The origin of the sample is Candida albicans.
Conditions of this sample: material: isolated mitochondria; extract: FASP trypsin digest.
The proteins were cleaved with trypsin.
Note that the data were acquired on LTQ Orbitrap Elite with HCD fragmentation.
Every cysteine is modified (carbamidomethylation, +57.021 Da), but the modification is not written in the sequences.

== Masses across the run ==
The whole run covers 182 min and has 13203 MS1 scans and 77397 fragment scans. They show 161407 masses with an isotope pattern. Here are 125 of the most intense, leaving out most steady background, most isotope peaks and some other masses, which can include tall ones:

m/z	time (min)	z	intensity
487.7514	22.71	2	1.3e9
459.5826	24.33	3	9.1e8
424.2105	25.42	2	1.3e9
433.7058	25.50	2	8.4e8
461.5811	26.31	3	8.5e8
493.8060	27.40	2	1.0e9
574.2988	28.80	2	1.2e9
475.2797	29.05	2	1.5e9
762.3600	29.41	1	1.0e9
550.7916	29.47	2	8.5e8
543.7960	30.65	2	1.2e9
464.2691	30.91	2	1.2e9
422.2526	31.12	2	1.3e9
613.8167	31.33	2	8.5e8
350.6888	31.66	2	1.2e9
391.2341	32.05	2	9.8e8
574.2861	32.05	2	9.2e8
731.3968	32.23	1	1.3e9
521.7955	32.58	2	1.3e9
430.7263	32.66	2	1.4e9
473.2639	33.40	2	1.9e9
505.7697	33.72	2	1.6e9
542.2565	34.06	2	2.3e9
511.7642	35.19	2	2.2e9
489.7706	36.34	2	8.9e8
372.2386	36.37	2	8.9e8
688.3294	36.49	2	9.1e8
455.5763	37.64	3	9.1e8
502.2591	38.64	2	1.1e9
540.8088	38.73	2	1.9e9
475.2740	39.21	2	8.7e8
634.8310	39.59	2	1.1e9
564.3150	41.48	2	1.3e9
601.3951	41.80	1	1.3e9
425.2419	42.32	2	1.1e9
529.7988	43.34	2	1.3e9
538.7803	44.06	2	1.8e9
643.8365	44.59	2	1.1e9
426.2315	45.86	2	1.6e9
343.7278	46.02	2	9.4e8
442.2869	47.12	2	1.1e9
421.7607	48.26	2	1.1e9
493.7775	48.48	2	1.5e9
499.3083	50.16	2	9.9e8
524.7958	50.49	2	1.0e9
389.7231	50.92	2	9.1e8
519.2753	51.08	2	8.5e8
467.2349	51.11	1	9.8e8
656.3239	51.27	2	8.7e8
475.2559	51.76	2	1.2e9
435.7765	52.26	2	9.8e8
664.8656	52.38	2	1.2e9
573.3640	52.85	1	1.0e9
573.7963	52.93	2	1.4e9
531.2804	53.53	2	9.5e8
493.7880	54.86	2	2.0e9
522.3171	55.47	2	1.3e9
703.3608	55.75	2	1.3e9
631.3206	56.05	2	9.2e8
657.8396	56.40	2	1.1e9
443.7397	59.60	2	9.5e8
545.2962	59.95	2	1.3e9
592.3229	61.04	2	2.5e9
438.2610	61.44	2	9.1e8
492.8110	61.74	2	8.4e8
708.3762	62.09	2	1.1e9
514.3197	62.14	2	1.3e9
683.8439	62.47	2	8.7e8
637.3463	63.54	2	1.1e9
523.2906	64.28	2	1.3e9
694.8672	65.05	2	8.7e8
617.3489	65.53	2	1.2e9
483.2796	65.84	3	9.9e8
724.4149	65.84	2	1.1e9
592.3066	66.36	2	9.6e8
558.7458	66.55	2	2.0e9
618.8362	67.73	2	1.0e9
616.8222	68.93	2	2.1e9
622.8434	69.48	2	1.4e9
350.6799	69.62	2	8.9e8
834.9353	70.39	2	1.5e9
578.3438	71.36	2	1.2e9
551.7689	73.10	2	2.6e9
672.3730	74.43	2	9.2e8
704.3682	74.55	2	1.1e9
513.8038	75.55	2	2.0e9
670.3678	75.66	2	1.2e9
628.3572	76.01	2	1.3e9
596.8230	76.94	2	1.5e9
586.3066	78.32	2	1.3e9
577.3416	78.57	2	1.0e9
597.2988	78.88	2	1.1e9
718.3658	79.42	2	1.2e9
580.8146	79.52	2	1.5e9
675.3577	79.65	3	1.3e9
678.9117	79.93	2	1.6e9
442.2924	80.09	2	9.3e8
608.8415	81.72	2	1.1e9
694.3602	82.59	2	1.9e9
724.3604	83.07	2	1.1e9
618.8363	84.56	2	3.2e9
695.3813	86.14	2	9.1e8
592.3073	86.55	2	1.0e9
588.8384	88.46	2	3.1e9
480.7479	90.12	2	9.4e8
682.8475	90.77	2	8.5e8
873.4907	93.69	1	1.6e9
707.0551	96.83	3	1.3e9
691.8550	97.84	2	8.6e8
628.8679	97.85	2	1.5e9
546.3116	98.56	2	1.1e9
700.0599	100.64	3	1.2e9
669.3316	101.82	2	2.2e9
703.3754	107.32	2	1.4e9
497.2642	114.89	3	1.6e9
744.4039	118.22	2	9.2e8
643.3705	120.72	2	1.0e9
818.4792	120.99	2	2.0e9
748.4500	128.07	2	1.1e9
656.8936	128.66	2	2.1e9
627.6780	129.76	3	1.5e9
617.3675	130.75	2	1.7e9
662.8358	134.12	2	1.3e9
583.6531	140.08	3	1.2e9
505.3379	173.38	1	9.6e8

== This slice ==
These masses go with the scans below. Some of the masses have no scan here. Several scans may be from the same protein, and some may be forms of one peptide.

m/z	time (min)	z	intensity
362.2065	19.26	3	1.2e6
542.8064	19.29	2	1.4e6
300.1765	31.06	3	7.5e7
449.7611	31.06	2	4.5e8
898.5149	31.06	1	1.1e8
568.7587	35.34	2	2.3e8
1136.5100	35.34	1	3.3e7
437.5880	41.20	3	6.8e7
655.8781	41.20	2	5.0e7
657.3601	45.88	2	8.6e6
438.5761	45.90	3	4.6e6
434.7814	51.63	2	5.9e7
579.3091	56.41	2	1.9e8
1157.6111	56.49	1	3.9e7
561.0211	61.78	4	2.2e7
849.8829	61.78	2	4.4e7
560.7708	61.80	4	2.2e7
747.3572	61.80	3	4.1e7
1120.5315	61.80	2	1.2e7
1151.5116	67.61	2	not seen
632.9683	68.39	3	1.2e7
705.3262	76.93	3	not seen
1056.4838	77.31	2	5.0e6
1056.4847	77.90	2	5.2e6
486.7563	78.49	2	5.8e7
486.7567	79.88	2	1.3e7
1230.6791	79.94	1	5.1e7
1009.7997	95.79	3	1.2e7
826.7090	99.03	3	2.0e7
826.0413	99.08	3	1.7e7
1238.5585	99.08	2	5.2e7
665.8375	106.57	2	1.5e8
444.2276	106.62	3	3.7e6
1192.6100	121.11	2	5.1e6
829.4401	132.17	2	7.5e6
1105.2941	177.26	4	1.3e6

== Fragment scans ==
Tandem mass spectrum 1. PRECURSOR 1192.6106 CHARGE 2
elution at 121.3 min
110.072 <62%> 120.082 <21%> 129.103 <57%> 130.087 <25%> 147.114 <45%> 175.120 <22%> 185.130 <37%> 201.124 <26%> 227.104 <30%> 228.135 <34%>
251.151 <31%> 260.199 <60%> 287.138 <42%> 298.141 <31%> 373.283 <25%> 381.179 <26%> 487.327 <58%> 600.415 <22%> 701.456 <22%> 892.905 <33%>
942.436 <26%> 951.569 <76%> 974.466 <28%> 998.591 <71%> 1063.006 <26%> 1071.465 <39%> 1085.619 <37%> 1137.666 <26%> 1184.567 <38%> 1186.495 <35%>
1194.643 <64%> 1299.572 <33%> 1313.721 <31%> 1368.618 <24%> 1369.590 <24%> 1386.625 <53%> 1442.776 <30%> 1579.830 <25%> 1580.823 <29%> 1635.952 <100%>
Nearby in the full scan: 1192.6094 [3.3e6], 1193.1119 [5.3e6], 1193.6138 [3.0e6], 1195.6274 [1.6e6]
Assignment: IAINDDYHEDLSPEATINLLK
Probability: 0.99
From: Uncharacterized protein (CAALFM_C200400CA, A0A1D8PG37)
Matched peaks: y(1) = 147.114 | y(2) = 260.199 | y(3) = 373.283 | y(4) = 487.327 | y(5) = 600.415 | y(6) = 701.456 | y(9) = 998.591 | y(10) = 1085.619 | y(12) = 1313.721 | y(13) = 1442.776 | y(14) = 1579.830 | b(2) = 185.130 | b(8) = 942.436 | b(9) = 1071.465 | b(10) = 1186.495 | b(11) = 1299.572 | b(12) = 1386.625 | b(16)(2+) = 892.905 | b(19)(2+) = 1063.006 | y(1)-18 = 129.103 | y(1)-17 = 130.087 | b(12)-18 = 1368.618 | b(12)-17 = 1369.590 | internal LS = 201.124 | internal PE = 227.104 | internal IN = 228.135 | internal PEA = 298.141 | imm. H = 110.072 | y(14) iso1 = 1580.823

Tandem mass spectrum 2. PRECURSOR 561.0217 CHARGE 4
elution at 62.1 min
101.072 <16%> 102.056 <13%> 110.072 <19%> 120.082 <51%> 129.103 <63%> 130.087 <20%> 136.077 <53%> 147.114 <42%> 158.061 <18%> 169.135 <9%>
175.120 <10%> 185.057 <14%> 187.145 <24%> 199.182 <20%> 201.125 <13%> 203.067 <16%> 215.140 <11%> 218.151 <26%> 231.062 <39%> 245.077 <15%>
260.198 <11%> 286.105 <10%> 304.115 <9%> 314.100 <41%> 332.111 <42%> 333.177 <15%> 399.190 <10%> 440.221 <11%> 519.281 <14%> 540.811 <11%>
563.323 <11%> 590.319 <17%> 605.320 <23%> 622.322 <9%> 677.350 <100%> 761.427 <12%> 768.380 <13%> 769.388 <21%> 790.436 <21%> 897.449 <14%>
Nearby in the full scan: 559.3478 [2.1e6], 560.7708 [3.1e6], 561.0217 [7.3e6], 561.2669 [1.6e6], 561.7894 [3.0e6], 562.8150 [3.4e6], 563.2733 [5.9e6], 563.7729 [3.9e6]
Assignment: DTKEDNPNIAFEFNSENKK with an M+1 precursor
Probability: 0.60
From: Uncharacterized protein (CAALFM_C200400CA, A0A1D8PG37), if the peptide is right
Matched peaks: y(1) = 147.114 | y(5) = 605.320 | y(13)(2+) = 769.388 | y(1)-18 = 129.103 | y(1)-17 = 130.087 | imm. E = 102.056 | imm. F = 120.082

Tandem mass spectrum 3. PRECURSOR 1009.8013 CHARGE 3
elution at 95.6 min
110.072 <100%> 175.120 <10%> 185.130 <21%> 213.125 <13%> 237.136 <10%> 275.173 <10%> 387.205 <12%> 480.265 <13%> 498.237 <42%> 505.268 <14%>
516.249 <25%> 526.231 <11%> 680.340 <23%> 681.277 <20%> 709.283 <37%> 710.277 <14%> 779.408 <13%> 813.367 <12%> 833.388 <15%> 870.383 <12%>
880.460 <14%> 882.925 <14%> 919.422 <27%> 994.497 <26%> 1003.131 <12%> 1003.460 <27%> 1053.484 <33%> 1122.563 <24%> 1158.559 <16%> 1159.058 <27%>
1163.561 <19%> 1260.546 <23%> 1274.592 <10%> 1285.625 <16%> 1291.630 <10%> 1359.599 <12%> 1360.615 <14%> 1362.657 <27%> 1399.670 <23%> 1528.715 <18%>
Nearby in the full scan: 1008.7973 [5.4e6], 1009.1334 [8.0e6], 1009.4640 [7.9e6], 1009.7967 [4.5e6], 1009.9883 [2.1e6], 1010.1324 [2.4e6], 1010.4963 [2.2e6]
Assignment: HPMGKYNLQVCTTTPCQLCGSDSIMK with an M+1 precursor
Probability: 0.35
Next best: RDLEYESMDEGSCKSIMQPVTSSLHK (0.10)
More than one peptide fits the precursor and some of the fragments.
From: Uncharacterized protein (CAALFM_C200400CA, A0A1D8PG37), if the peptide is right
Matched peaks (best match): y(6) = 680.340 | parent-18(3+) = 1003.460 | imm. H = 110.072

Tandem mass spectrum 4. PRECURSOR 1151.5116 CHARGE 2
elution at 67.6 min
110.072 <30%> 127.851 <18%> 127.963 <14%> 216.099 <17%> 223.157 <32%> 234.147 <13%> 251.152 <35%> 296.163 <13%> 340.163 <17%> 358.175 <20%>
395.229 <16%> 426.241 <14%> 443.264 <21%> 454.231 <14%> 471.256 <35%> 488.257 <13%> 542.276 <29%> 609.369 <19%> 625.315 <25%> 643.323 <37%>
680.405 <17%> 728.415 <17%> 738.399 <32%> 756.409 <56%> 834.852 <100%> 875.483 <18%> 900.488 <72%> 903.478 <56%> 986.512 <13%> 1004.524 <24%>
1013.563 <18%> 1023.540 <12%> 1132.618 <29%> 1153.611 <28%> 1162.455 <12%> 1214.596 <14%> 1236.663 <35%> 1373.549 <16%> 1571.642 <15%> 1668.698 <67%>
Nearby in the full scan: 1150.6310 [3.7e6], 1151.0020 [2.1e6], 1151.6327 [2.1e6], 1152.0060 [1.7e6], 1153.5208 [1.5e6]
Assignment: not identified

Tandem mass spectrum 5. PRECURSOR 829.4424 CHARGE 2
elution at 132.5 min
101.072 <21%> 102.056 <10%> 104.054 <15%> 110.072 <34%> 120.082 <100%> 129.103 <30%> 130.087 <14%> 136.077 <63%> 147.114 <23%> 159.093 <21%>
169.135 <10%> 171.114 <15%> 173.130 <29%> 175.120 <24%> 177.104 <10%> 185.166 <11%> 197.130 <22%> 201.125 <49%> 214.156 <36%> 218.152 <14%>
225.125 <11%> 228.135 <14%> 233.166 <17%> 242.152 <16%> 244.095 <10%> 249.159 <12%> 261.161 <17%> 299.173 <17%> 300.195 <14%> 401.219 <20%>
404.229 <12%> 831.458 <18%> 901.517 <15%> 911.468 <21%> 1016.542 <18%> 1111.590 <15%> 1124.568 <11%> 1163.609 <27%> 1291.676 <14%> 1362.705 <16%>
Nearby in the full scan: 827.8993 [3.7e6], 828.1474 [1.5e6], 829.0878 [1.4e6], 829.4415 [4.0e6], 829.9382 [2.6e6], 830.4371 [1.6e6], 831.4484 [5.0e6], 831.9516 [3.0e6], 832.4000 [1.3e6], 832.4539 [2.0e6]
Assignment: QLGFTSISVMNYVAK
Probability: 0.90
From: Uncharacterized protein (CAALFM_C200400CA, A0A1D8PG37)
Matched peaks: y(1) = 147.114 | y(2) = 218.152 | y(8) = 911.468 | y(10) = 1111.590 | b(2) = 242.152 | b(3) = 299.173 | y(1)-18 = 129.103 | y(1)-17 = 130.087 | y(2)-17 = 201.125 | y(3)-17 = 300.195 | b(2)-17 = 225.125 | a(1) = 101.072 | a(2) = 214.156 | internal LG = 171.114 | imm. M = 104.054 | imm. F = 120.082 | imm. Y = 136.077

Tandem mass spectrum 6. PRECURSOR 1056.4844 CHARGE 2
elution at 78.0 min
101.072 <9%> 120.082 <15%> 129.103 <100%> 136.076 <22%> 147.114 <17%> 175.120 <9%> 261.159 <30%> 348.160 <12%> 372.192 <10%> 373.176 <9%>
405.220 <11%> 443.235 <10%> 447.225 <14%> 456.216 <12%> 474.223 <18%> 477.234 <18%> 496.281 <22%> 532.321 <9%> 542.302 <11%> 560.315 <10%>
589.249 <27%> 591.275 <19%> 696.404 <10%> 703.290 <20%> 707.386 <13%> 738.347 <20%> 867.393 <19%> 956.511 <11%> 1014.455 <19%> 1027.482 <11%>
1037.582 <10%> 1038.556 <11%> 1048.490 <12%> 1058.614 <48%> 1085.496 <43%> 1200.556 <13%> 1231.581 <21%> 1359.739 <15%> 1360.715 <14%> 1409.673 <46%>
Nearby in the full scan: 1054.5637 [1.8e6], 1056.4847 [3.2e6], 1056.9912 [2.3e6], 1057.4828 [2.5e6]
Assignment: DTKEDNPNIAFEFNSENK
Probability: 0.99
From: Uncharacterized protein (CAALFM_C200400CA, A0A1D8PG37)
Matched peaks: y(1) = 147.114 | y(2) = 261.159 | y(4) = 477.234 | y(5) = 591.275 | y(6) = 738.347 | y(7) = 867.393 | y(8) = 1014.455 | y(9) = 1085.496 | y(12) = 1409.673 | b(4) = 474.223 | b(5) = 589.249 | b(6) = 703.290 | b(9) = 1027.482 | y(1)-18 = 129.103 | y(3)-18 = 372.192 | y(3)-17 = 373.176 | b(4)-18 = 456.216 | internal AFE = 348.160 | imm. F = 120.082

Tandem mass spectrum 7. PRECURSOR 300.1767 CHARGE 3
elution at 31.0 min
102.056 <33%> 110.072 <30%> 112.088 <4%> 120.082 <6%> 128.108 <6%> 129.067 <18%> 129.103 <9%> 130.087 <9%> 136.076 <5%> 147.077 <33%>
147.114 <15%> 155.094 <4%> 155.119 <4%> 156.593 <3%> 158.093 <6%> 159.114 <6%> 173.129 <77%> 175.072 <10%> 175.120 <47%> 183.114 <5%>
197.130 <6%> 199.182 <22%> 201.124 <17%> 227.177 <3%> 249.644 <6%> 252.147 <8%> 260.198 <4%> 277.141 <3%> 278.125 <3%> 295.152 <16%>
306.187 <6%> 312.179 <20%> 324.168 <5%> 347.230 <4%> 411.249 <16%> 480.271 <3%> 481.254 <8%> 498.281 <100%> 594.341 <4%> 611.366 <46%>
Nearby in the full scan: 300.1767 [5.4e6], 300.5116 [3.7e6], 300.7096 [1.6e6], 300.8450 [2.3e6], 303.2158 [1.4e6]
Assignment: SSIISVHR
Probability: 0.99
From: Uncharacterized protein (CAALFM_C200400CA, A0A1D8PG37)
Matched peaks: y(1) = 175.120 | y(2) = 312.179 | y(2)(2+) = 156.593 | y(3) = 411.249 | y(4) = 498.281 | y(4)(2+) = 249.644 | y(5) = 611.366 | y(5)(2+) = 306.187 | b(2) = 175.072 | y(1)-17 = 158.093 | y(2)-17 = 295.152 | y(4)-18 = 480.271 | y(4)-17 = 481.254 | y(5)-17 = 594.341 | a(2) = 147.077 | internal SI-28 = 173.129 | internal SI-18 = 183.114 | internal II-28 = 199.182 | internal SI = 201.124 | internal II = 227.177 | internal SVH = 324.168 | imm. H = 110.072 | imm. R-17 = 112.088

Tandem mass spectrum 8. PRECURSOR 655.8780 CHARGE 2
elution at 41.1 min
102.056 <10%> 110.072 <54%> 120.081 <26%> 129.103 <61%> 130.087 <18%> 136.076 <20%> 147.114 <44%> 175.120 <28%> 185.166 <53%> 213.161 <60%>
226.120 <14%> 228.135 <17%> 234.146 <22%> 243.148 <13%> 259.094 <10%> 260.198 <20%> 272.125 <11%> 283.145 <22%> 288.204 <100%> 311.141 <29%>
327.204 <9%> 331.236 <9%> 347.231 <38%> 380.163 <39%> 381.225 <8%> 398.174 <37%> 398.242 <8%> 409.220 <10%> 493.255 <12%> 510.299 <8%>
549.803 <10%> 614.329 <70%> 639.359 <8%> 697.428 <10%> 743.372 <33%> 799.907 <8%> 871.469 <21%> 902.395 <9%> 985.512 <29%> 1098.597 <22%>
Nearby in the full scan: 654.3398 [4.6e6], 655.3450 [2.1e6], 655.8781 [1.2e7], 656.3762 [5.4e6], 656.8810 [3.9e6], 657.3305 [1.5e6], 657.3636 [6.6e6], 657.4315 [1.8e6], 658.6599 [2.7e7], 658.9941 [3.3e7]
Assignment: VLLNKEPNDIR
Probability: 0.99
From: Uncharacterized protein (CAALFM_C200400CA, A0A1D8PG37)
Matched peaks: y(1) = 175.120 | y(2) = 288.204 | y(5) = 614.329 | y(6) = 743.372 | y(7) = 871.469 | y(8) = 985.512 | y(8)(2+) = 493.255 | y(9) = 1098.597 | y(9)(2+) = 549.803 | b(2) = 213.161 | b(6) = 697.428 | a(2) = 185.166 | internal LN = 228.135 | internal NK = 243.148 | imm. E = 102.056

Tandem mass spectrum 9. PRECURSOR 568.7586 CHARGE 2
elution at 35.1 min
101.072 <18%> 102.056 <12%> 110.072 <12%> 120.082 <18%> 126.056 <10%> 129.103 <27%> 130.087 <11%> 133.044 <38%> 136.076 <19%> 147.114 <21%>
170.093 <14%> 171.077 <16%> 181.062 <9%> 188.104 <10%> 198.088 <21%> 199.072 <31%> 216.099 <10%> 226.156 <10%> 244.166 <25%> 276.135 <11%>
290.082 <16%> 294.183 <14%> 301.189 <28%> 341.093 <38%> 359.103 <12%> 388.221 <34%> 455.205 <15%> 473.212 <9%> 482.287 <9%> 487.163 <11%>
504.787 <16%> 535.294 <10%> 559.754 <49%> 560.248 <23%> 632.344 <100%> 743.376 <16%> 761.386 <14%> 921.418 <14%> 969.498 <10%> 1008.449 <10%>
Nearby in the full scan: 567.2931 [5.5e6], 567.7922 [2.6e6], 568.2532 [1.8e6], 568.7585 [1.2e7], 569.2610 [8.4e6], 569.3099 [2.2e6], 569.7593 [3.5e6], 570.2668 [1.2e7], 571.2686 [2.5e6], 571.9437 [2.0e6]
Assignment: QSCEPFSGPK
Probability: 0.99
From: Uncharacterized protein (CAALFM_C200400CA, A0A1D8PG37)
Matched peaks: y(1) = 147.114 | y(2) = 244.166 | y(3) = 301.189 | y(4) = 388.221 | y(5) = 535.294 | y(6) = 632.344 | y(7) = 761.386 | y(8) = 921.418 | y(9) = 1008.449 | b(2) = 216.099 | y(1)-18 = 129.103 | y(1)-17 = 130.087 | y(2)-18 = 226.156 | y(7)-18 = 743.376 | b(2)-18 = 198.088 | b(2)-17 = 199.072 | b(3)-17 = 359.103 | b(4)-18 = 487.163 | a(1) = 101.072 | a(2) = 188.104 | parent-18(2+) = 559.754 | parent-17(2+) = 560.248 | internal CE = 290.082 | imm. E = 102.056 | imm. F = 120.082 | imm. C(cam) = 133.044

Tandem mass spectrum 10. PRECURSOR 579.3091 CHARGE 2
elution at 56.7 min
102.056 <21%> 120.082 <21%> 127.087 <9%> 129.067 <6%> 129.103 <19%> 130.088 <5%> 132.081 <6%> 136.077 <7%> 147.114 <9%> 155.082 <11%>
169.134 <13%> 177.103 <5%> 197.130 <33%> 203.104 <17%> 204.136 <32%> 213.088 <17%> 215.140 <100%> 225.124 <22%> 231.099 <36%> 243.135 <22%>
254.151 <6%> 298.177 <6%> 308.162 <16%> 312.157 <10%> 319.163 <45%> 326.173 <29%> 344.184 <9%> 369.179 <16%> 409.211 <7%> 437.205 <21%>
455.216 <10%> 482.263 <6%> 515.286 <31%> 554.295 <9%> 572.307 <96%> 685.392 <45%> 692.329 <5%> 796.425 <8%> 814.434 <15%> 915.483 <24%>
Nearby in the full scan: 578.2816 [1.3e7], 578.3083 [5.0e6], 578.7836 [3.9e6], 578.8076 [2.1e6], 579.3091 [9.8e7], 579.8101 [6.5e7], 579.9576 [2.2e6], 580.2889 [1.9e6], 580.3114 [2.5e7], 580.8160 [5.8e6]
Assignment: ELTEIGPVDGK
Probability: 0.99
From: Uncharacterized protein (CAALFM_C200400CA, A0A1D8PG37)
Matched peaks: y(1) = 147.114 | y(2) = 204.136 | y(3) = 319.163 | y(5) = 515.286 | y(6) = 572.307 | y(7) = 685.392 | y(8) = 814.434 | y(9) = 915.483 | b(2) = 243.135 | b(3) = 344.184 | y(1)-18 = 129.103 | y(1)-17 = 130.088 | y(6)-18 = 554.295 | y(8)-18 = 796.425 | b(2)-18 = 225.124 | b(3)-18 = 326.173 | b(4)-18 = 455.216 | a(1) = 102.056 | a(2) = 215.140 | internal GP-28 = 127.087 | internal GP = 155.082 | internal PV-28 = 169.134 | internal PV = 197.130 | internal TE-28 = 203.104 | internal TE-18 = 213.088 | internal TE = 231.099 | internal GPV = 254.151 | internal PVD = 312.157 | internal GPVD = 369.179

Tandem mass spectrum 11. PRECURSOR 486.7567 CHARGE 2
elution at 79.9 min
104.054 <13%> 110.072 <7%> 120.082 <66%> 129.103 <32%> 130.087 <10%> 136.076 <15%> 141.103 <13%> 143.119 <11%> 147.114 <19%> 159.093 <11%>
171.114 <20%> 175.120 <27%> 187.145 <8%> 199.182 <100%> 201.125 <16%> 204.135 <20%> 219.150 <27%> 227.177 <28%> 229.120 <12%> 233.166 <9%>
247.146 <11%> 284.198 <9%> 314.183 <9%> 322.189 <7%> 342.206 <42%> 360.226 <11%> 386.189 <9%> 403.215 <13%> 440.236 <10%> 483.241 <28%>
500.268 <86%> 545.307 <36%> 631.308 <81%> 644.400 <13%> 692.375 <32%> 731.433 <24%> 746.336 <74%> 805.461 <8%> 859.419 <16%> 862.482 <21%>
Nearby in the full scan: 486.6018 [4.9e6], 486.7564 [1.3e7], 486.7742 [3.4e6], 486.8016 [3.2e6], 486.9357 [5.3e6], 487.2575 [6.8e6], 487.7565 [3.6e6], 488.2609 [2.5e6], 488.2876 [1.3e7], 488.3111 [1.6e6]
Assignment: LLDMPPMR
Probability: 0.99
From: Uncharacterized protein (CAALFM_C200400CA, A0A1D8PG37)
Matched peaks: y(1) = 175.120 | y(3) = 403.215 | y(4) = 500.268 | y(5) = 631.308 | y(6) = 746.336 | y(7) = 859.419 | b(2) = 227.177 | b(3) = 342.206 | y(3)-17 = 386.189 | y(4)-17 = 483.241 | a(2) = 199.182 | internal LD-28 = 201.125 | internal LD = 229.120 | imm. M = 104.054

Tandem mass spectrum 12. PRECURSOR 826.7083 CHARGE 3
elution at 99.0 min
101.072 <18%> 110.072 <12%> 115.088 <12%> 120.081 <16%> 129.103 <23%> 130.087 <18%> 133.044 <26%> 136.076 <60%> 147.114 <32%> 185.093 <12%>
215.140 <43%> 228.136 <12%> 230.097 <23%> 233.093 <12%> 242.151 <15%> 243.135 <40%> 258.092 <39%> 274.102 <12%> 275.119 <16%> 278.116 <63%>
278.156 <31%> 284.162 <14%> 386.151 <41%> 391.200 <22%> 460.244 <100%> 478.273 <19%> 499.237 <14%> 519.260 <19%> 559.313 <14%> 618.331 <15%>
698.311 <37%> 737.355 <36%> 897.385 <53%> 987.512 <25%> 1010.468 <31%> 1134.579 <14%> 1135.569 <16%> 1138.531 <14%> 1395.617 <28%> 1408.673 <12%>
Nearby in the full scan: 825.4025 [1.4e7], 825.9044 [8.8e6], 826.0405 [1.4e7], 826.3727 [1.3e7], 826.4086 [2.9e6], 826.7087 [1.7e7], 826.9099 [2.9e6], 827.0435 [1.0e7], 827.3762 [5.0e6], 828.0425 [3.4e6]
Assignment: YNLQVCTTTPCQLCGSDSIMK with an M+2 precursor
Probability: 0.99
From: Uncharacterized protein (CAALFM_C200400CA, A0A1D8PG37)
Matched peaks: y(1) = 147.114 | y(2) = 278.156 | y(4) = 478.273 | y(7) = 737.355 | y(8) = 897.385 | y(9) = 1010.468 | y(10) = 1138.531 | y(12) = 1395.617 | y(12)(2+) = 698.311 | b(2) = 278.116 | b(3) = 391.200 | b(4) = 519.260 | b(5) = 618.331 | y(1)-18 = 129.103 | y(1)-17 = 130.087 | internal NL = 228.136 | internal PC-28 = 230.097 | internal LQ = 242.151 | internal PC = 258.092 | internal PCQ = 386.151 | internal PCQL = 499.237 | imm. Q = 101.072 | imm. C(cam) = 133.044 | imm. Y = 136.076

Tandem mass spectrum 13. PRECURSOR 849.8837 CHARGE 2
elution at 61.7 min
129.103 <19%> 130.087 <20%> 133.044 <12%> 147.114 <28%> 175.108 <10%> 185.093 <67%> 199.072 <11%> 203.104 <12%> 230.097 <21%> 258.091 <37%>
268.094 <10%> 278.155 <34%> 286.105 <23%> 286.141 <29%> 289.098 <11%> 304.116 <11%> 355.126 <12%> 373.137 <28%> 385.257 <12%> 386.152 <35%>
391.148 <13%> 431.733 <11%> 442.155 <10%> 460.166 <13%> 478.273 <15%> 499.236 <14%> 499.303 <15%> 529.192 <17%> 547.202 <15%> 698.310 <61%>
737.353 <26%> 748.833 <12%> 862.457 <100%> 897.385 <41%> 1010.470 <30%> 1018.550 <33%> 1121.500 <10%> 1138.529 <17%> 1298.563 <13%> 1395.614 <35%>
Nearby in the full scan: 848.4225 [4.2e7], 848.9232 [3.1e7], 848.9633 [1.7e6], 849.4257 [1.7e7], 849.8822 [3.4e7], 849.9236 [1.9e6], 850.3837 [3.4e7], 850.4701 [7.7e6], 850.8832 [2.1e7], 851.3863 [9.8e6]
Assignment: TTTPCQLCGSDSIMK
Probability: 0.99
From: Uncharacterized protein (CAALFM_C200400CA, A0A1D8PG37)
Matched peaks: y(1) = 147.114 | y(2) = 278.155 | y(4) = 478.273 | y(7) = 737.353 | y(8) = 897.385 | y(9) = 1010.470 | y(10) = 1138.529 | y(11) = 1298.563 | y(12) = 1395.614 | y(12)(2+) = 698.310 | y(13)(2+) = 748.833 | b(2) = 203.104 | y(1)-18 = 129.103 | y(1)-17 = 130.087 | y(10)-17 = 1121.500 | b(2)-18 = 185.093 | b(3)-18 = 286.141 | a(2) = 175.108 | internal PC-28 = 230.097 | internal PC = 258.091 | internal CQ = 289.098 | internal PCQ = 386.152 | internal PCQL = 499.236 | imm. C(cam) = 133.044

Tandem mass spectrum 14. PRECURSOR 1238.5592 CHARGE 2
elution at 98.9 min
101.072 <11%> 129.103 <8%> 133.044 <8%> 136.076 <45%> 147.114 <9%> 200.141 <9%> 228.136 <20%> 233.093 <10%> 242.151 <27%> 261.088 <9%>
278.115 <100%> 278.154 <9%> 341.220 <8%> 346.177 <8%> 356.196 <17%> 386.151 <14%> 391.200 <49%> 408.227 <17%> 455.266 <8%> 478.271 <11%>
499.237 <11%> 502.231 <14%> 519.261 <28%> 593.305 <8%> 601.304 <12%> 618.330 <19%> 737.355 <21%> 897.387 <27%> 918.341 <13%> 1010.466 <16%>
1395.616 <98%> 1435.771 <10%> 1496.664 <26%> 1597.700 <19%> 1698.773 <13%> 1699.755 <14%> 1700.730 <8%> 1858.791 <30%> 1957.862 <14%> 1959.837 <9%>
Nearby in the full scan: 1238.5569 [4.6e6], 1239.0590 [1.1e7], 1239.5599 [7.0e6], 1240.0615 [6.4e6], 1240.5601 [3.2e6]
Compared with scan 13, this peptide measures about 777.35 Da heavier. Recurring here: scan 13's y(1), y(2), y(4), y(7), y(8), y(9) and y(12).
Assignment: YNLQVCTTTPCQLCGSDSIMK
Probability: 0.99
From: Uncharacterized protein (CAALFM_C200400CA, A0A1D8PG37)
Matched peaks: y(1) = 147.114 | y(2) = 278.154 | y(4) = 478.271 | y(5) = 593.305 | y(7) = 737.355 | y(8) = 897.387 | y(9) = 1010.466 | y(12) = 1395.616 | y(13) = 1496.664 | y(14) = 1597.700 | y(15) = 1698.773 | y(16) = 1858.791 | y(17) = 1957.862 | b(2) = 278.115 | b(3) = 391.200 | b(4) = 519.261 | b(5) = 618.330 | y(1)-18 = 129.103 | b(2)-17 = 261.088 | b(4)-17 = 502.231 | b(5)-17 = 601.304 | internal NL-28 = 200.141 | internal NL = 228.136 | internal LQ = 242.151 | internal LQV = 341.220 | internal NLQ = 356.196 | internal PCQ = 386.151 | internal NLQV = 455.266 | internal PCQL = 499.237 | imm. Q = 101.072 | imm. C(cam) = 133.044 | imm. Y = 136.076

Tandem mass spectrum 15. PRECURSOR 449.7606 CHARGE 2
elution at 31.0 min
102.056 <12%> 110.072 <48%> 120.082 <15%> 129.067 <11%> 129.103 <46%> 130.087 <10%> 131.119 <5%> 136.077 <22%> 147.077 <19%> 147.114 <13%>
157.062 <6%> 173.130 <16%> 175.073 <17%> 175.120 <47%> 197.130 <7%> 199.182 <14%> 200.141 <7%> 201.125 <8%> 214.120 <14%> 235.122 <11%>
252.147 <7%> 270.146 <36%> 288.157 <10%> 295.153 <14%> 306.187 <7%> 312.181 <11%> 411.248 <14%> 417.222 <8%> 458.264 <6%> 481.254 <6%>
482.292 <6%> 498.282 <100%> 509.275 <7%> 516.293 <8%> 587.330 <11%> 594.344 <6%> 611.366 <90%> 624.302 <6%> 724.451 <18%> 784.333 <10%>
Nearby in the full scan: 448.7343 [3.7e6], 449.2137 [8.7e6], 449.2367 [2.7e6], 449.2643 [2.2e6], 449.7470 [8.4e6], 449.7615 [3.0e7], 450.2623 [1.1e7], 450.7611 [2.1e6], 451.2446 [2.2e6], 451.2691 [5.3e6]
The same neutral mass as scan 7, in a different charge state and at about the same time. The peaks in common include that scan's b(2), y(1), y(2), y(3), y(4), y(5) and y(5)(2+).
Assignment: SSIISVHR
Probability: 0.99
From: Uncharacterized protein (CAALFM_C200400CA, A0A1D8PG37)
Matched peaks: y(1) = 175.120 | y(2) = 312.181 | y(3) = 411.248 | y(4) = 498.282 | y(5) = 611.366 | y(5)(2+) = 306.187 | y(6) = 724.451 | b(2) = 175.073 | b(3) = 288.157 | y(2)-17 = 295.153 | y(4)-17 = 481.254 | y(5)-17 = 594.344 | b(2)-18 = 157.062 | b(3)-18 = 270.146 | a(2) = 147.077 | internal SI-28 = 173.130 | internal SI = 201.125 | imm. H = 110.072

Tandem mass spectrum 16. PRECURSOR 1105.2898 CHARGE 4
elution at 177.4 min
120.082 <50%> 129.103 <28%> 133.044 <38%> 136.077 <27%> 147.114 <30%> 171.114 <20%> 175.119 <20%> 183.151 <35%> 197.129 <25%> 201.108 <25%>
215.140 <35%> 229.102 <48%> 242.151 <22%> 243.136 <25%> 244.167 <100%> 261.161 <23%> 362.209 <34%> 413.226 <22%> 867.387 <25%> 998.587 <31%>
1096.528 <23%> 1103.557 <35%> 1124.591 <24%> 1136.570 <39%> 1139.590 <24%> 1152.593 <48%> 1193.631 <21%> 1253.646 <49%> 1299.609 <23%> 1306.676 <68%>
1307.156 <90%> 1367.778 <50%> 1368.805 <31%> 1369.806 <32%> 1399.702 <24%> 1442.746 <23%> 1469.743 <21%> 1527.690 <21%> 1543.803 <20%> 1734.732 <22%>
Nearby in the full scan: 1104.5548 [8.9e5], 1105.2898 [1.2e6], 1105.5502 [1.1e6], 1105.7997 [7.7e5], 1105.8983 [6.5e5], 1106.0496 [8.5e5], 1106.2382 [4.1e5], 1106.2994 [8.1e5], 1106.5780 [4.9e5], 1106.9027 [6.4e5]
Assignment: LFTLQEVECLGACVNAPMIAIN(+0.98)DDYHEDLSPEATINLLK
Probability: 0.40
From: Uncharacterized protein (CAALFM_C200400CA, A0A1D8PG37), if the peptide is right
Matched peaks: y(1) = 147.114 | y(4)(2+) = 244.167 | y(9) = 998.587 | y(13) = 1442.746 | y(20)(2+) = 1136.570 | y(23)(2+) = 1307.156 | y(25)(2+) = 1399.702 | b(2) = 261.161 | b(3) = 362.209 | y(1)-18 = 129.103 | internal LGA = 242.151 | internal APMI = 413.226 | imm. F = 120.082 | imm. C(cam) = 133.044 | imm. Y = 136.077

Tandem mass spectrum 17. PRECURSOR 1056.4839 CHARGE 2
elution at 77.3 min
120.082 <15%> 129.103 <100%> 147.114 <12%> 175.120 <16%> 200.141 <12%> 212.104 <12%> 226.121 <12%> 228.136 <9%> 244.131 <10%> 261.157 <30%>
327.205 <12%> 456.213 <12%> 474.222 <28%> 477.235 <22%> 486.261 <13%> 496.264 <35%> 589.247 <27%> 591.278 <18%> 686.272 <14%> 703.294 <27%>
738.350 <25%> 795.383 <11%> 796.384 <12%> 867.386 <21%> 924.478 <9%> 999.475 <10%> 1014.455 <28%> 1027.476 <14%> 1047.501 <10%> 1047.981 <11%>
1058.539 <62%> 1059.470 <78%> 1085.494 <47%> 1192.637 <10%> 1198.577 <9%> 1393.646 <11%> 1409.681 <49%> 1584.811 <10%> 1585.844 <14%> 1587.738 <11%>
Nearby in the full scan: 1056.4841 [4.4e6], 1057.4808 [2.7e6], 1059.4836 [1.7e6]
Same precursor as scan 6. The peaks in common include that scan's y(2), y(4), y(5), y(6), y(7), y(8), y(9) and y(12).
Assignment: DTKEDNPNIAFEFNSENK
Probability: 0.99
From: Uncharacterized protein (CAALFM_C200400CA, A0A1D8PG37)
Matched peaks: y(1) = 147.114 | y(2) = 261.157 | y(4) = 477.235 | y(5) = 591.278 | y(6) = 738.350 | y(7) = 867.386 | y(8) = 1014.455 | y(9) = 1085.494 | y(10) = 1198.577 | y(12) = 1409.681 | b(4) = 474.222 | b(5) = 589.247 | b(6) = 703.294 | b(9) = 1027.476 | y(1)-18 = 129.103 | y(2)-17 = 244.131 | b(4)-18 = 456.213 | b(6)-17 = 686.272 | a(9) = 999.475 | parent-17(2+) = 1047.981 | internal NI-28 = 200.141 | internal NP = 212.104 | internal NI = 228.136 | imm. F = 120.082

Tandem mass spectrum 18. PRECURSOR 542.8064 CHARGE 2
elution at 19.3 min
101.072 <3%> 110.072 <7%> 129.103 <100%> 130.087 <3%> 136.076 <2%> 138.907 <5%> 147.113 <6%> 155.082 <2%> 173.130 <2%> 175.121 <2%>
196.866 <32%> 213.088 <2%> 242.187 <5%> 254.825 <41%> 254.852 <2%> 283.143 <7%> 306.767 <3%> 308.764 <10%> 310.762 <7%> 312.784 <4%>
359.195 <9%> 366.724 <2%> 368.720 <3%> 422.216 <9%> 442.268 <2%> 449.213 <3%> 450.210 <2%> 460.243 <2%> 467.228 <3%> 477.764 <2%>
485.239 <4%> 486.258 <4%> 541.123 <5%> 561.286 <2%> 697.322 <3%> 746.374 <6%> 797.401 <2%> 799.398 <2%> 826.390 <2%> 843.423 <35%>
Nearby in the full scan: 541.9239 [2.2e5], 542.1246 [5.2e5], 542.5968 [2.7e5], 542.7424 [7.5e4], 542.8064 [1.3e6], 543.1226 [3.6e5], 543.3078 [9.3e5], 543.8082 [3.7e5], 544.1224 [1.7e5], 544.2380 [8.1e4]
Assignment: IKPGQTTPDK
Probability: 0.99
From: Uncharacterized protein (CAALFM_C200400CA, A0A1D8PG37)
Matched peaks: y(1) = 147.113 | y(3) = 359.195 | y(4) = 460.243 | y(5) = 561.286 | y(7) = 746.374 | y(8) = 843.423 | y(8)(2+) = 422.216 | y(9)(2+) = 486.258 | b(2) = 242.187 | y(1)-18 = 129.103 | y(1)-17 = 130.087 | y(8)-17 = 826.390 | internal PGQ = 283.143 | internal PGQTT = 485.239 | imm. Q = 101.072

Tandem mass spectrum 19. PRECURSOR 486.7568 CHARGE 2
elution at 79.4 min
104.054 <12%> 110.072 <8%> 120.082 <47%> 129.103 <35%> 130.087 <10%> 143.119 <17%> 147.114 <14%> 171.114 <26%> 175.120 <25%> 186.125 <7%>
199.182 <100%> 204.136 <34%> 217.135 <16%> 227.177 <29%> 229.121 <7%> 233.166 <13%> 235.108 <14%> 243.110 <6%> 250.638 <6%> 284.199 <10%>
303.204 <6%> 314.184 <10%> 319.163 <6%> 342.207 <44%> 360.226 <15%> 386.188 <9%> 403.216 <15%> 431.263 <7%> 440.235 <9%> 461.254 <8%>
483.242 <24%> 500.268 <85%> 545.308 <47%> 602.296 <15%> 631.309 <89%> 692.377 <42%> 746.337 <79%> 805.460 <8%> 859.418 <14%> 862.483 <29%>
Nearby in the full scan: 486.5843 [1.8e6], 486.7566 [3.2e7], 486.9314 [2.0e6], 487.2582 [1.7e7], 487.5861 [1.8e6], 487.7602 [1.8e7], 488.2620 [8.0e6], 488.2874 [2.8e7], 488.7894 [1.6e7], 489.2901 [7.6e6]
The same precursor as scan 11. Recurring here: scan 11's b(2), b(3), y(1), y(3), y(4), y(5), y(6) and y(7).
Assignment: LLDMPPMR
Probability: 0.99
From: Uncharacterized protein (CAALFM_C200400CA, A0A1D8PG37)
Matched peaks: y(1) = 175.120 | y(3) = 403.216 | y(4) = 500.268 | y(4)(2+) = 250.638 | y(5) = 631.309 | y(6) = 746.337 | y(7) = 859.418 | b(2) = 227.177 | b(3) = 342.207 | y(3)-17 = 386.188 | y(4)-17 = 483.242 | a(2) = 199.182 | internal LD = 229.121 | imm. M = 104.054

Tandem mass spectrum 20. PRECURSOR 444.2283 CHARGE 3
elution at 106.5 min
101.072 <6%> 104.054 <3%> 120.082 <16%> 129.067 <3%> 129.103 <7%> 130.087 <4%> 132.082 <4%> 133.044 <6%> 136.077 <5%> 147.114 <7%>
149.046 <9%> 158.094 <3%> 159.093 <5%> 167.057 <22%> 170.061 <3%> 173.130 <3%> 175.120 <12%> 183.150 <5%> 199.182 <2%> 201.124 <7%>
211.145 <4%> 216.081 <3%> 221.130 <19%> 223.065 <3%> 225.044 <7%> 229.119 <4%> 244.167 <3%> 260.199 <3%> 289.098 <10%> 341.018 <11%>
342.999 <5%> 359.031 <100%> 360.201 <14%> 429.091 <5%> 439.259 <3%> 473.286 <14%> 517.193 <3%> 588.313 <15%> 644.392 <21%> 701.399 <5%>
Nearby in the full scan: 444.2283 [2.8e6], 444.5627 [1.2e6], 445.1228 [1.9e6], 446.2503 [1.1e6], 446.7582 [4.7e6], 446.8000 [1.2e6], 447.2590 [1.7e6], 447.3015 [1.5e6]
Assignment: GACMPLLDLGQR
Probability: 0.99
From: Uncharacterized protein (CAALFM_C200400CA, A0A1D8PG37)
Matched peaks: y(1) = 175.120 | y(3) = 360.201 | y(4) = 473.286 | y(5) = 588.313 | y(6) = 701.399 | b(2) = 129.067 | b(3) = 289.098 | b(5) = 517.193 | y(1)-17 = 158.094 | a(2) = 101.072 | internal PLLD = 439.259 | imm. M = 104.054 | imm. C(cam) = 133.044

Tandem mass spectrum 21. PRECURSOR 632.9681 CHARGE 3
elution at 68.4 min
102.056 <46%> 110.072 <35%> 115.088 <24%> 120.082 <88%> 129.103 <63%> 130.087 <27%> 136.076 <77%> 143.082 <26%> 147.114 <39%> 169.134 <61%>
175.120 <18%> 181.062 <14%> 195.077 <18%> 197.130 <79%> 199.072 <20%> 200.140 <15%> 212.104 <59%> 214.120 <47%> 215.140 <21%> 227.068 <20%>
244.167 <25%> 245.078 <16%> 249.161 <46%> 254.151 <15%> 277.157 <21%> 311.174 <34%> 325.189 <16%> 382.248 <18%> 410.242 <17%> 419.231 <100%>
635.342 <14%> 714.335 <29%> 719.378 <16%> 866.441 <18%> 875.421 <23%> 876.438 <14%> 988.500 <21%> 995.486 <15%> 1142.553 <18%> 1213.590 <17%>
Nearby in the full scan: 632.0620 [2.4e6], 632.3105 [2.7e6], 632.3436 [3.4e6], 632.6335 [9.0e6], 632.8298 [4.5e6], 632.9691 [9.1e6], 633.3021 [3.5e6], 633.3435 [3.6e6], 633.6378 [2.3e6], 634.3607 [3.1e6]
Assignment: EDNPNIAFEFNSENKK with an M+1 precursor
Probability: 0.90
From: Uncharacterized protein (CAALFM_C200400CA, A0A1D8PG37)
Matched peaks: y(1) = 147.114 | y(6) = 719.378 | y(7) = 866.441 | y(8) = 995.486 | y(9) = 1142.553 | y(10) = 1213.590 | b(2) = 245.078 | y(1)-18 = 129.103 | y(1)-17 = 130.087 | y(15)-17(2+) = 875.421 | b(2)-18 = 227.068 | a(1) = 102.056 | internal PNI = 325.189 | imm. F = 120.082

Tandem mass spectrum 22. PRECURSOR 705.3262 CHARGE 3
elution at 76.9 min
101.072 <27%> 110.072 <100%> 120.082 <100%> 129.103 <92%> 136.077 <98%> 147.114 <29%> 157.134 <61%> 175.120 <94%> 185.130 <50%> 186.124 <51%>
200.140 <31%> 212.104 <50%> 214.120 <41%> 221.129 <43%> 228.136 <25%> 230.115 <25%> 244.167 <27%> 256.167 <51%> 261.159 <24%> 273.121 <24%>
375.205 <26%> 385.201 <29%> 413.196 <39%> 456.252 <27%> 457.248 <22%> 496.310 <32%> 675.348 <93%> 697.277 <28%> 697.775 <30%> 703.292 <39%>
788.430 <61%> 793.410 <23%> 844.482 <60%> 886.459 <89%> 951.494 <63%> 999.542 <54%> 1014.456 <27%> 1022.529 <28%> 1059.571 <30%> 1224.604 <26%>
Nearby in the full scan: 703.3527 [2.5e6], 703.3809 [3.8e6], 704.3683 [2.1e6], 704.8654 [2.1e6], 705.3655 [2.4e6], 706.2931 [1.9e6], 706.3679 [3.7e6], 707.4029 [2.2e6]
Assignment: DTKEDNPNIAFEFNSENK with an M+2 precursor
Probability: 0.55
From: Uncharacterized protein (CAALFM_C200400CA, A0A1D8PG37), if the peptide is right
Matched peaks: y(1) = 147.114 | y(2) = 261.159 | y(8) = 1014.456 | b(6) = 703.292 | y(1)-18 = 129.103 | y(4)-18(2+) = 230.115 | imm. F = 120.082

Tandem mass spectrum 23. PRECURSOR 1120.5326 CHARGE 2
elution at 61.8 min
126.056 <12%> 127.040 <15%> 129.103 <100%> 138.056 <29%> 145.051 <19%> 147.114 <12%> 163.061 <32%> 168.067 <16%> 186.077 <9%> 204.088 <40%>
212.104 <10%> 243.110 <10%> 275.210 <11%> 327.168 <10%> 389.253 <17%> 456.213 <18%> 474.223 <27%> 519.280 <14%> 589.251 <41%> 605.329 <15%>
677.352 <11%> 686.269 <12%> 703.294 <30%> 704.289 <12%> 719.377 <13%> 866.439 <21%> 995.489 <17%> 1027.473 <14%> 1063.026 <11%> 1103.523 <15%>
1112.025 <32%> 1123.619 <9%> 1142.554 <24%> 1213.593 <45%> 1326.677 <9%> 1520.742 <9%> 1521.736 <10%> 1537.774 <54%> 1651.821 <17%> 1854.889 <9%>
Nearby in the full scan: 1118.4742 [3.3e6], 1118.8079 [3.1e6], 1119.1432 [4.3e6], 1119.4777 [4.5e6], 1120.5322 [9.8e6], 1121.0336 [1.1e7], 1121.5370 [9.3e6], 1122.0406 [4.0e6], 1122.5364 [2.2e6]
Against scan 6, the neutral mass is about 128.10 Da heavier. Recurring here: that scan's b(4), b(5), b(6), b(9) and y(1). Shifted by that mass: that scan's y(2) to 389.253 (y(3) here), y(4) to 605.329 (y(5) here), y(5) to 719.377 (y(6) here), y(6) to 866.439 (y(7) here), y(7) to 995.489 (y(8) here).
Assignment: DTKEDNPNIAFEFNSENKK
Probability: 0.99
From: Uncharacterized protein (CAALFM_C200400CA, A0A1D8PG37)
Matched peaks: y(1) = 147.114 | y(2) = 275.210 | y(3) = 389.253 | y(5) = 605.329 | y(6) = 719.377 | y(7) = 866.439 | y(8) = 995.489 | y(9) = 1142.554 | y(10) = 1213.593 | y(11) = 1326.677 | y(13) = 1537.774 | y(14) = 1651.821 | y(18)(2+) = 1063.026 | b(4) = 474.223 | b(5) = 589.251 | b(6) = 703.294 | b(9) = 1027.473 | y(1)-18 = 129.103 | y(13)-17 = 1520.742 | b(3)-18 = 327.168 | b(4)-18 = 456.213 | b(6)-17 = 686.269 | parent-17(2+) = 1112.025 | internal NP = 212.104 | y(13)-17 iso1 = 1521.736

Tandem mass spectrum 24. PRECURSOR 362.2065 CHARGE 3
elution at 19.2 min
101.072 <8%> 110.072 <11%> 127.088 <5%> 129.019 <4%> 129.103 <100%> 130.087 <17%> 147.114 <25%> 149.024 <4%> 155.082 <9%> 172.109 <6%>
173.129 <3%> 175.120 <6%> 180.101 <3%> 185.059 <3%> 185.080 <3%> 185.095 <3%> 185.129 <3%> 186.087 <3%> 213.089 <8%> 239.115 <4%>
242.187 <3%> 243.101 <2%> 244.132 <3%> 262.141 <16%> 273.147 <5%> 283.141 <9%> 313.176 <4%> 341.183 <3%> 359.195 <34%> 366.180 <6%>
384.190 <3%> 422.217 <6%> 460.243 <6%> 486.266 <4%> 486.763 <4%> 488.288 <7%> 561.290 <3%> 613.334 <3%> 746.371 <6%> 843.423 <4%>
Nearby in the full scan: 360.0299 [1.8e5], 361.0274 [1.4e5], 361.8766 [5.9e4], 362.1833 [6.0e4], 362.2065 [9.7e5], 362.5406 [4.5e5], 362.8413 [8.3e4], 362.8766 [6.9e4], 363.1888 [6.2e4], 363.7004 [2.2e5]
The same neutral mass as scan 18, in a different charge state and at about the same time. The peaks in common include that scan's y(1), y(3), y(4), y(5), y(7), y(8), y(8)(2+) and y(9)(2+).
Assignment: IKPGQTTPDK
Probability: 0.99
From: Uncharacterized protein (CAALFM_C200400CA, A0A1D8PG37)
Matched peaks: y(1) = 147.114 | y(2) = 262.141 | y(3) = 359.195 | y(3)(2+) = 180.101 | y(4) = 460.243 | y(5) = 561.290 | y(7) = 746.371 | y(8) = 843.423 | y(8)(2+) = 422.217 | y(9)(2+) = 486.266 | b(2) = 242.187 | y(1)-18 = 129.103 | y(1)-17 = 130.087 | y(2)-18 = 244.132 | y(3)-18 = 341.183 | internal PGQ = 283.141 | internal PGQT = 384.190 | imm. Q = 101.072 | y(9)(2+) iso1 = 486.763

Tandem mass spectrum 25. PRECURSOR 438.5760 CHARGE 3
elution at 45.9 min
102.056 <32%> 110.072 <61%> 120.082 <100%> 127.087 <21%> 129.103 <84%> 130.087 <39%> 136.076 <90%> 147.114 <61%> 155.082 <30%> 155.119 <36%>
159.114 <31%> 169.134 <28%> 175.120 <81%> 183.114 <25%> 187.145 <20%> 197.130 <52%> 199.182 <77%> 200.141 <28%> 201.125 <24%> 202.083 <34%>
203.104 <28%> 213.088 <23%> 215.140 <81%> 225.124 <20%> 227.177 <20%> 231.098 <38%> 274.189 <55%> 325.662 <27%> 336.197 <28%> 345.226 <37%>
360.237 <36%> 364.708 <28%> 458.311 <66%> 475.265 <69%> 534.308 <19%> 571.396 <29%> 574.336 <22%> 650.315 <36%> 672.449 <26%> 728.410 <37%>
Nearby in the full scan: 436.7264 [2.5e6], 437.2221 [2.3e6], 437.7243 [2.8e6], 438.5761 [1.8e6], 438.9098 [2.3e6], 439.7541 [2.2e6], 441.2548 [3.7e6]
Compared with scan 10, the neutral mass is about 156.10 Da heavier. Shifted by that mass: that scan's y(2) to 360.237 (y(3) here), y(3) to 475.265 (y(4) here), y(6) to 728.410 (y(7) here).
Assignment: ELTEIGPVDGKR
Probability: 0.99
From: Uncharacterized protein (CAALFM_C200400CA, A0A1D8PG37)
Matched peaks: y(1) = 175.120 | y(3) = 360.237 | y(4) = 475.265 | y(5) = 574.336 | y(6)(2+) = 336.197 | y(7) = 728.410 | y(7)(2+) = 364.708 | b(2)-18 = 225.124 | a(1) = 102.056 | a(2) = 215.140
Likely co-fragmented peptide: SNTLIAVR (2+, m/z 437.26): b(2) = 202.083 | y(2) = 274.189 | y(3) = 345.226 | y(4) = 458.311 | y(5) = 571.396 | y(6) = 672.449

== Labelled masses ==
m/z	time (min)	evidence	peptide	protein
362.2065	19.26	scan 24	IKPGQTTPDK	Uncharacterized protein (A0A1D8PG37)
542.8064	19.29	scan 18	IKPGQTTPDK	Uncharacterized protein (A0A1D8PG37)
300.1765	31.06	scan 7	SSIISVHR	Uncharacterized protein (A0A1D8PG37)
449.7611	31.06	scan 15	SSIISVHR	Uncharacterized protein (A0A1D8PG37)
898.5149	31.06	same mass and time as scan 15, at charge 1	SSIISVHR	Uncharacterized protein (A0A1D8PG37)
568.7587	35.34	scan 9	QSCEPFSGPK	Uncharacterized protein (A0A1D8PG37)
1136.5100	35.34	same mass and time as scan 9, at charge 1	QSCEPFSGPK	Uncharacterized protein (A0A1D8PG37)
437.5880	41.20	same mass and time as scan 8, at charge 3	VLLNKEPNDIR	Uncharacterized protein (A0A1D8PG37)
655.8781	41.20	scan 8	VLLNKEPNDIR	Uncharacterized protein (A0A1D8PG37)
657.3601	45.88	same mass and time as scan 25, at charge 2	ELTEIGPVDGKR	Uncharacterized protein (A0A1D8PG37)
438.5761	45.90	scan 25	ELTEIGPVDGKR	Uncharacterized protein (A0A1D8PG37)
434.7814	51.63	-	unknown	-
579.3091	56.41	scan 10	ELTEIGPVDGK	Uncharacterized protein (A0A1D8PG37)
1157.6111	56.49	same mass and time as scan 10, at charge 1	ELTEIGPVDGK	Uncharacterized protein (A0A1D8PG37)
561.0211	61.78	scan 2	DTKEDNPNIAFEFNSENKK with an M+1 precursor (uncertain)	Uncharacterized protein (A0A1D8PG37), if the peptide is right
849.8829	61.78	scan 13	TTTPCQLCGSDSIMK	Uncharacterized protein (A0A1D8PG37)
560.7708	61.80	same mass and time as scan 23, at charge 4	DTKEDNPNIAFEFNSENKK	Uncharacterized protein (A0A1D8PG37)
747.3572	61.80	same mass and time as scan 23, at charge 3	DTKEDNPNIAFEFNSENKK	Uncharacterized protein (A0A1D8PG37)
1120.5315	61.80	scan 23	DTKEDNPNIAFEFNSENKK	Uncharacterized protein (A0A1D8PG37)
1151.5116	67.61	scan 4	unknown	-
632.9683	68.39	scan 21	EDNPNIAFEFNSENKK with an M+1 precursor	Uncharacterized protein (A0A1D8PG37)
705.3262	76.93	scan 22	DTKEDNPNIAFEFNSENK with an M+2 precursor (uncertain)	Uncharacterized protein (A0A1D8PG37), if the peptide is right
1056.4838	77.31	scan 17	DTKEDNPNIAFEFNSENK	Uncharacterized protein (A0A1D8PG37)
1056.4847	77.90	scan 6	DTKEDNPNIAFEFNSENK	Uncharacterized protein (A0A1D8PG37)
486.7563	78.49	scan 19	LLDMPPMR	Uncharacterized protein (A0A1D8PG37)
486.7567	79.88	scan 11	LLDMPPMR	Uncharacterized protein (A0A1D8PG37)
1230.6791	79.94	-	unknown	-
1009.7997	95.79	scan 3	HPMGKYNLQVCTTTPCQLCGSDSIMK with an M+1 precursor (only a guess)	Uncharacterized protein (A0A1D8PG37), if the peptide is right
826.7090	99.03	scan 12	YNLQVCTTTPCQLCGSDSIMK with an M+2 precursor	Uncharacterized protein (A0A1D8PG37)
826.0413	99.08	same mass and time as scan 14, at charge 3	YNLQVCTTTPCQLCGSDSIMK	Uncharacterized protein (A0A1D8PG37)
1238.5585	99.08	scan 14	YNLQVCTTTPCQLCGSDSIMK	Uncharacterized protein (A0A1D8PG37)
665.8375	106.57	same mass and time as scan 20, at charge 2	GACMPLLDLGQR	Uncharacterized protein (A0A1D8PG37)
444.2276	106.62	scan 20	GACMPLLDLGQR	Uncharacterized protein (A0A1D8PG37)
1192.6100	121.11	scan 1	IAINDDYHEDLSPEATINLLK	Uncharacterized protein (A0A1D8PG37)
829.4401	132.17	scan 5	QLGFTSISVMNYVAK	Uncharacterized protein (A0A1D8PG37)
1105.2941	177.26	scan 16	LFTLQEVECLGACVNAPMIAIN(+0.98)DDYHEDLSPEATINLLK (only a guess)	Uncharacterized protein (A0A1D8PG37), if the peptide is right

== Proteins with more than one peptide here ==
- Scans 1, 5, 6, 7, 8, 9, 10, 11, 12, 13, 14, 15, 17, 18, 19, 20, 21, 23, 24 and 25: 15 peptides of Uncharacterized protein (CAALFM_C200400CA, A0A1D8PG37). These scans cover residues 26-52, 68-102, 121-141, 149-158, 177-197 and 204-236 of its 243 residues. Scans 2, 3, 16 and 22 may belong here too.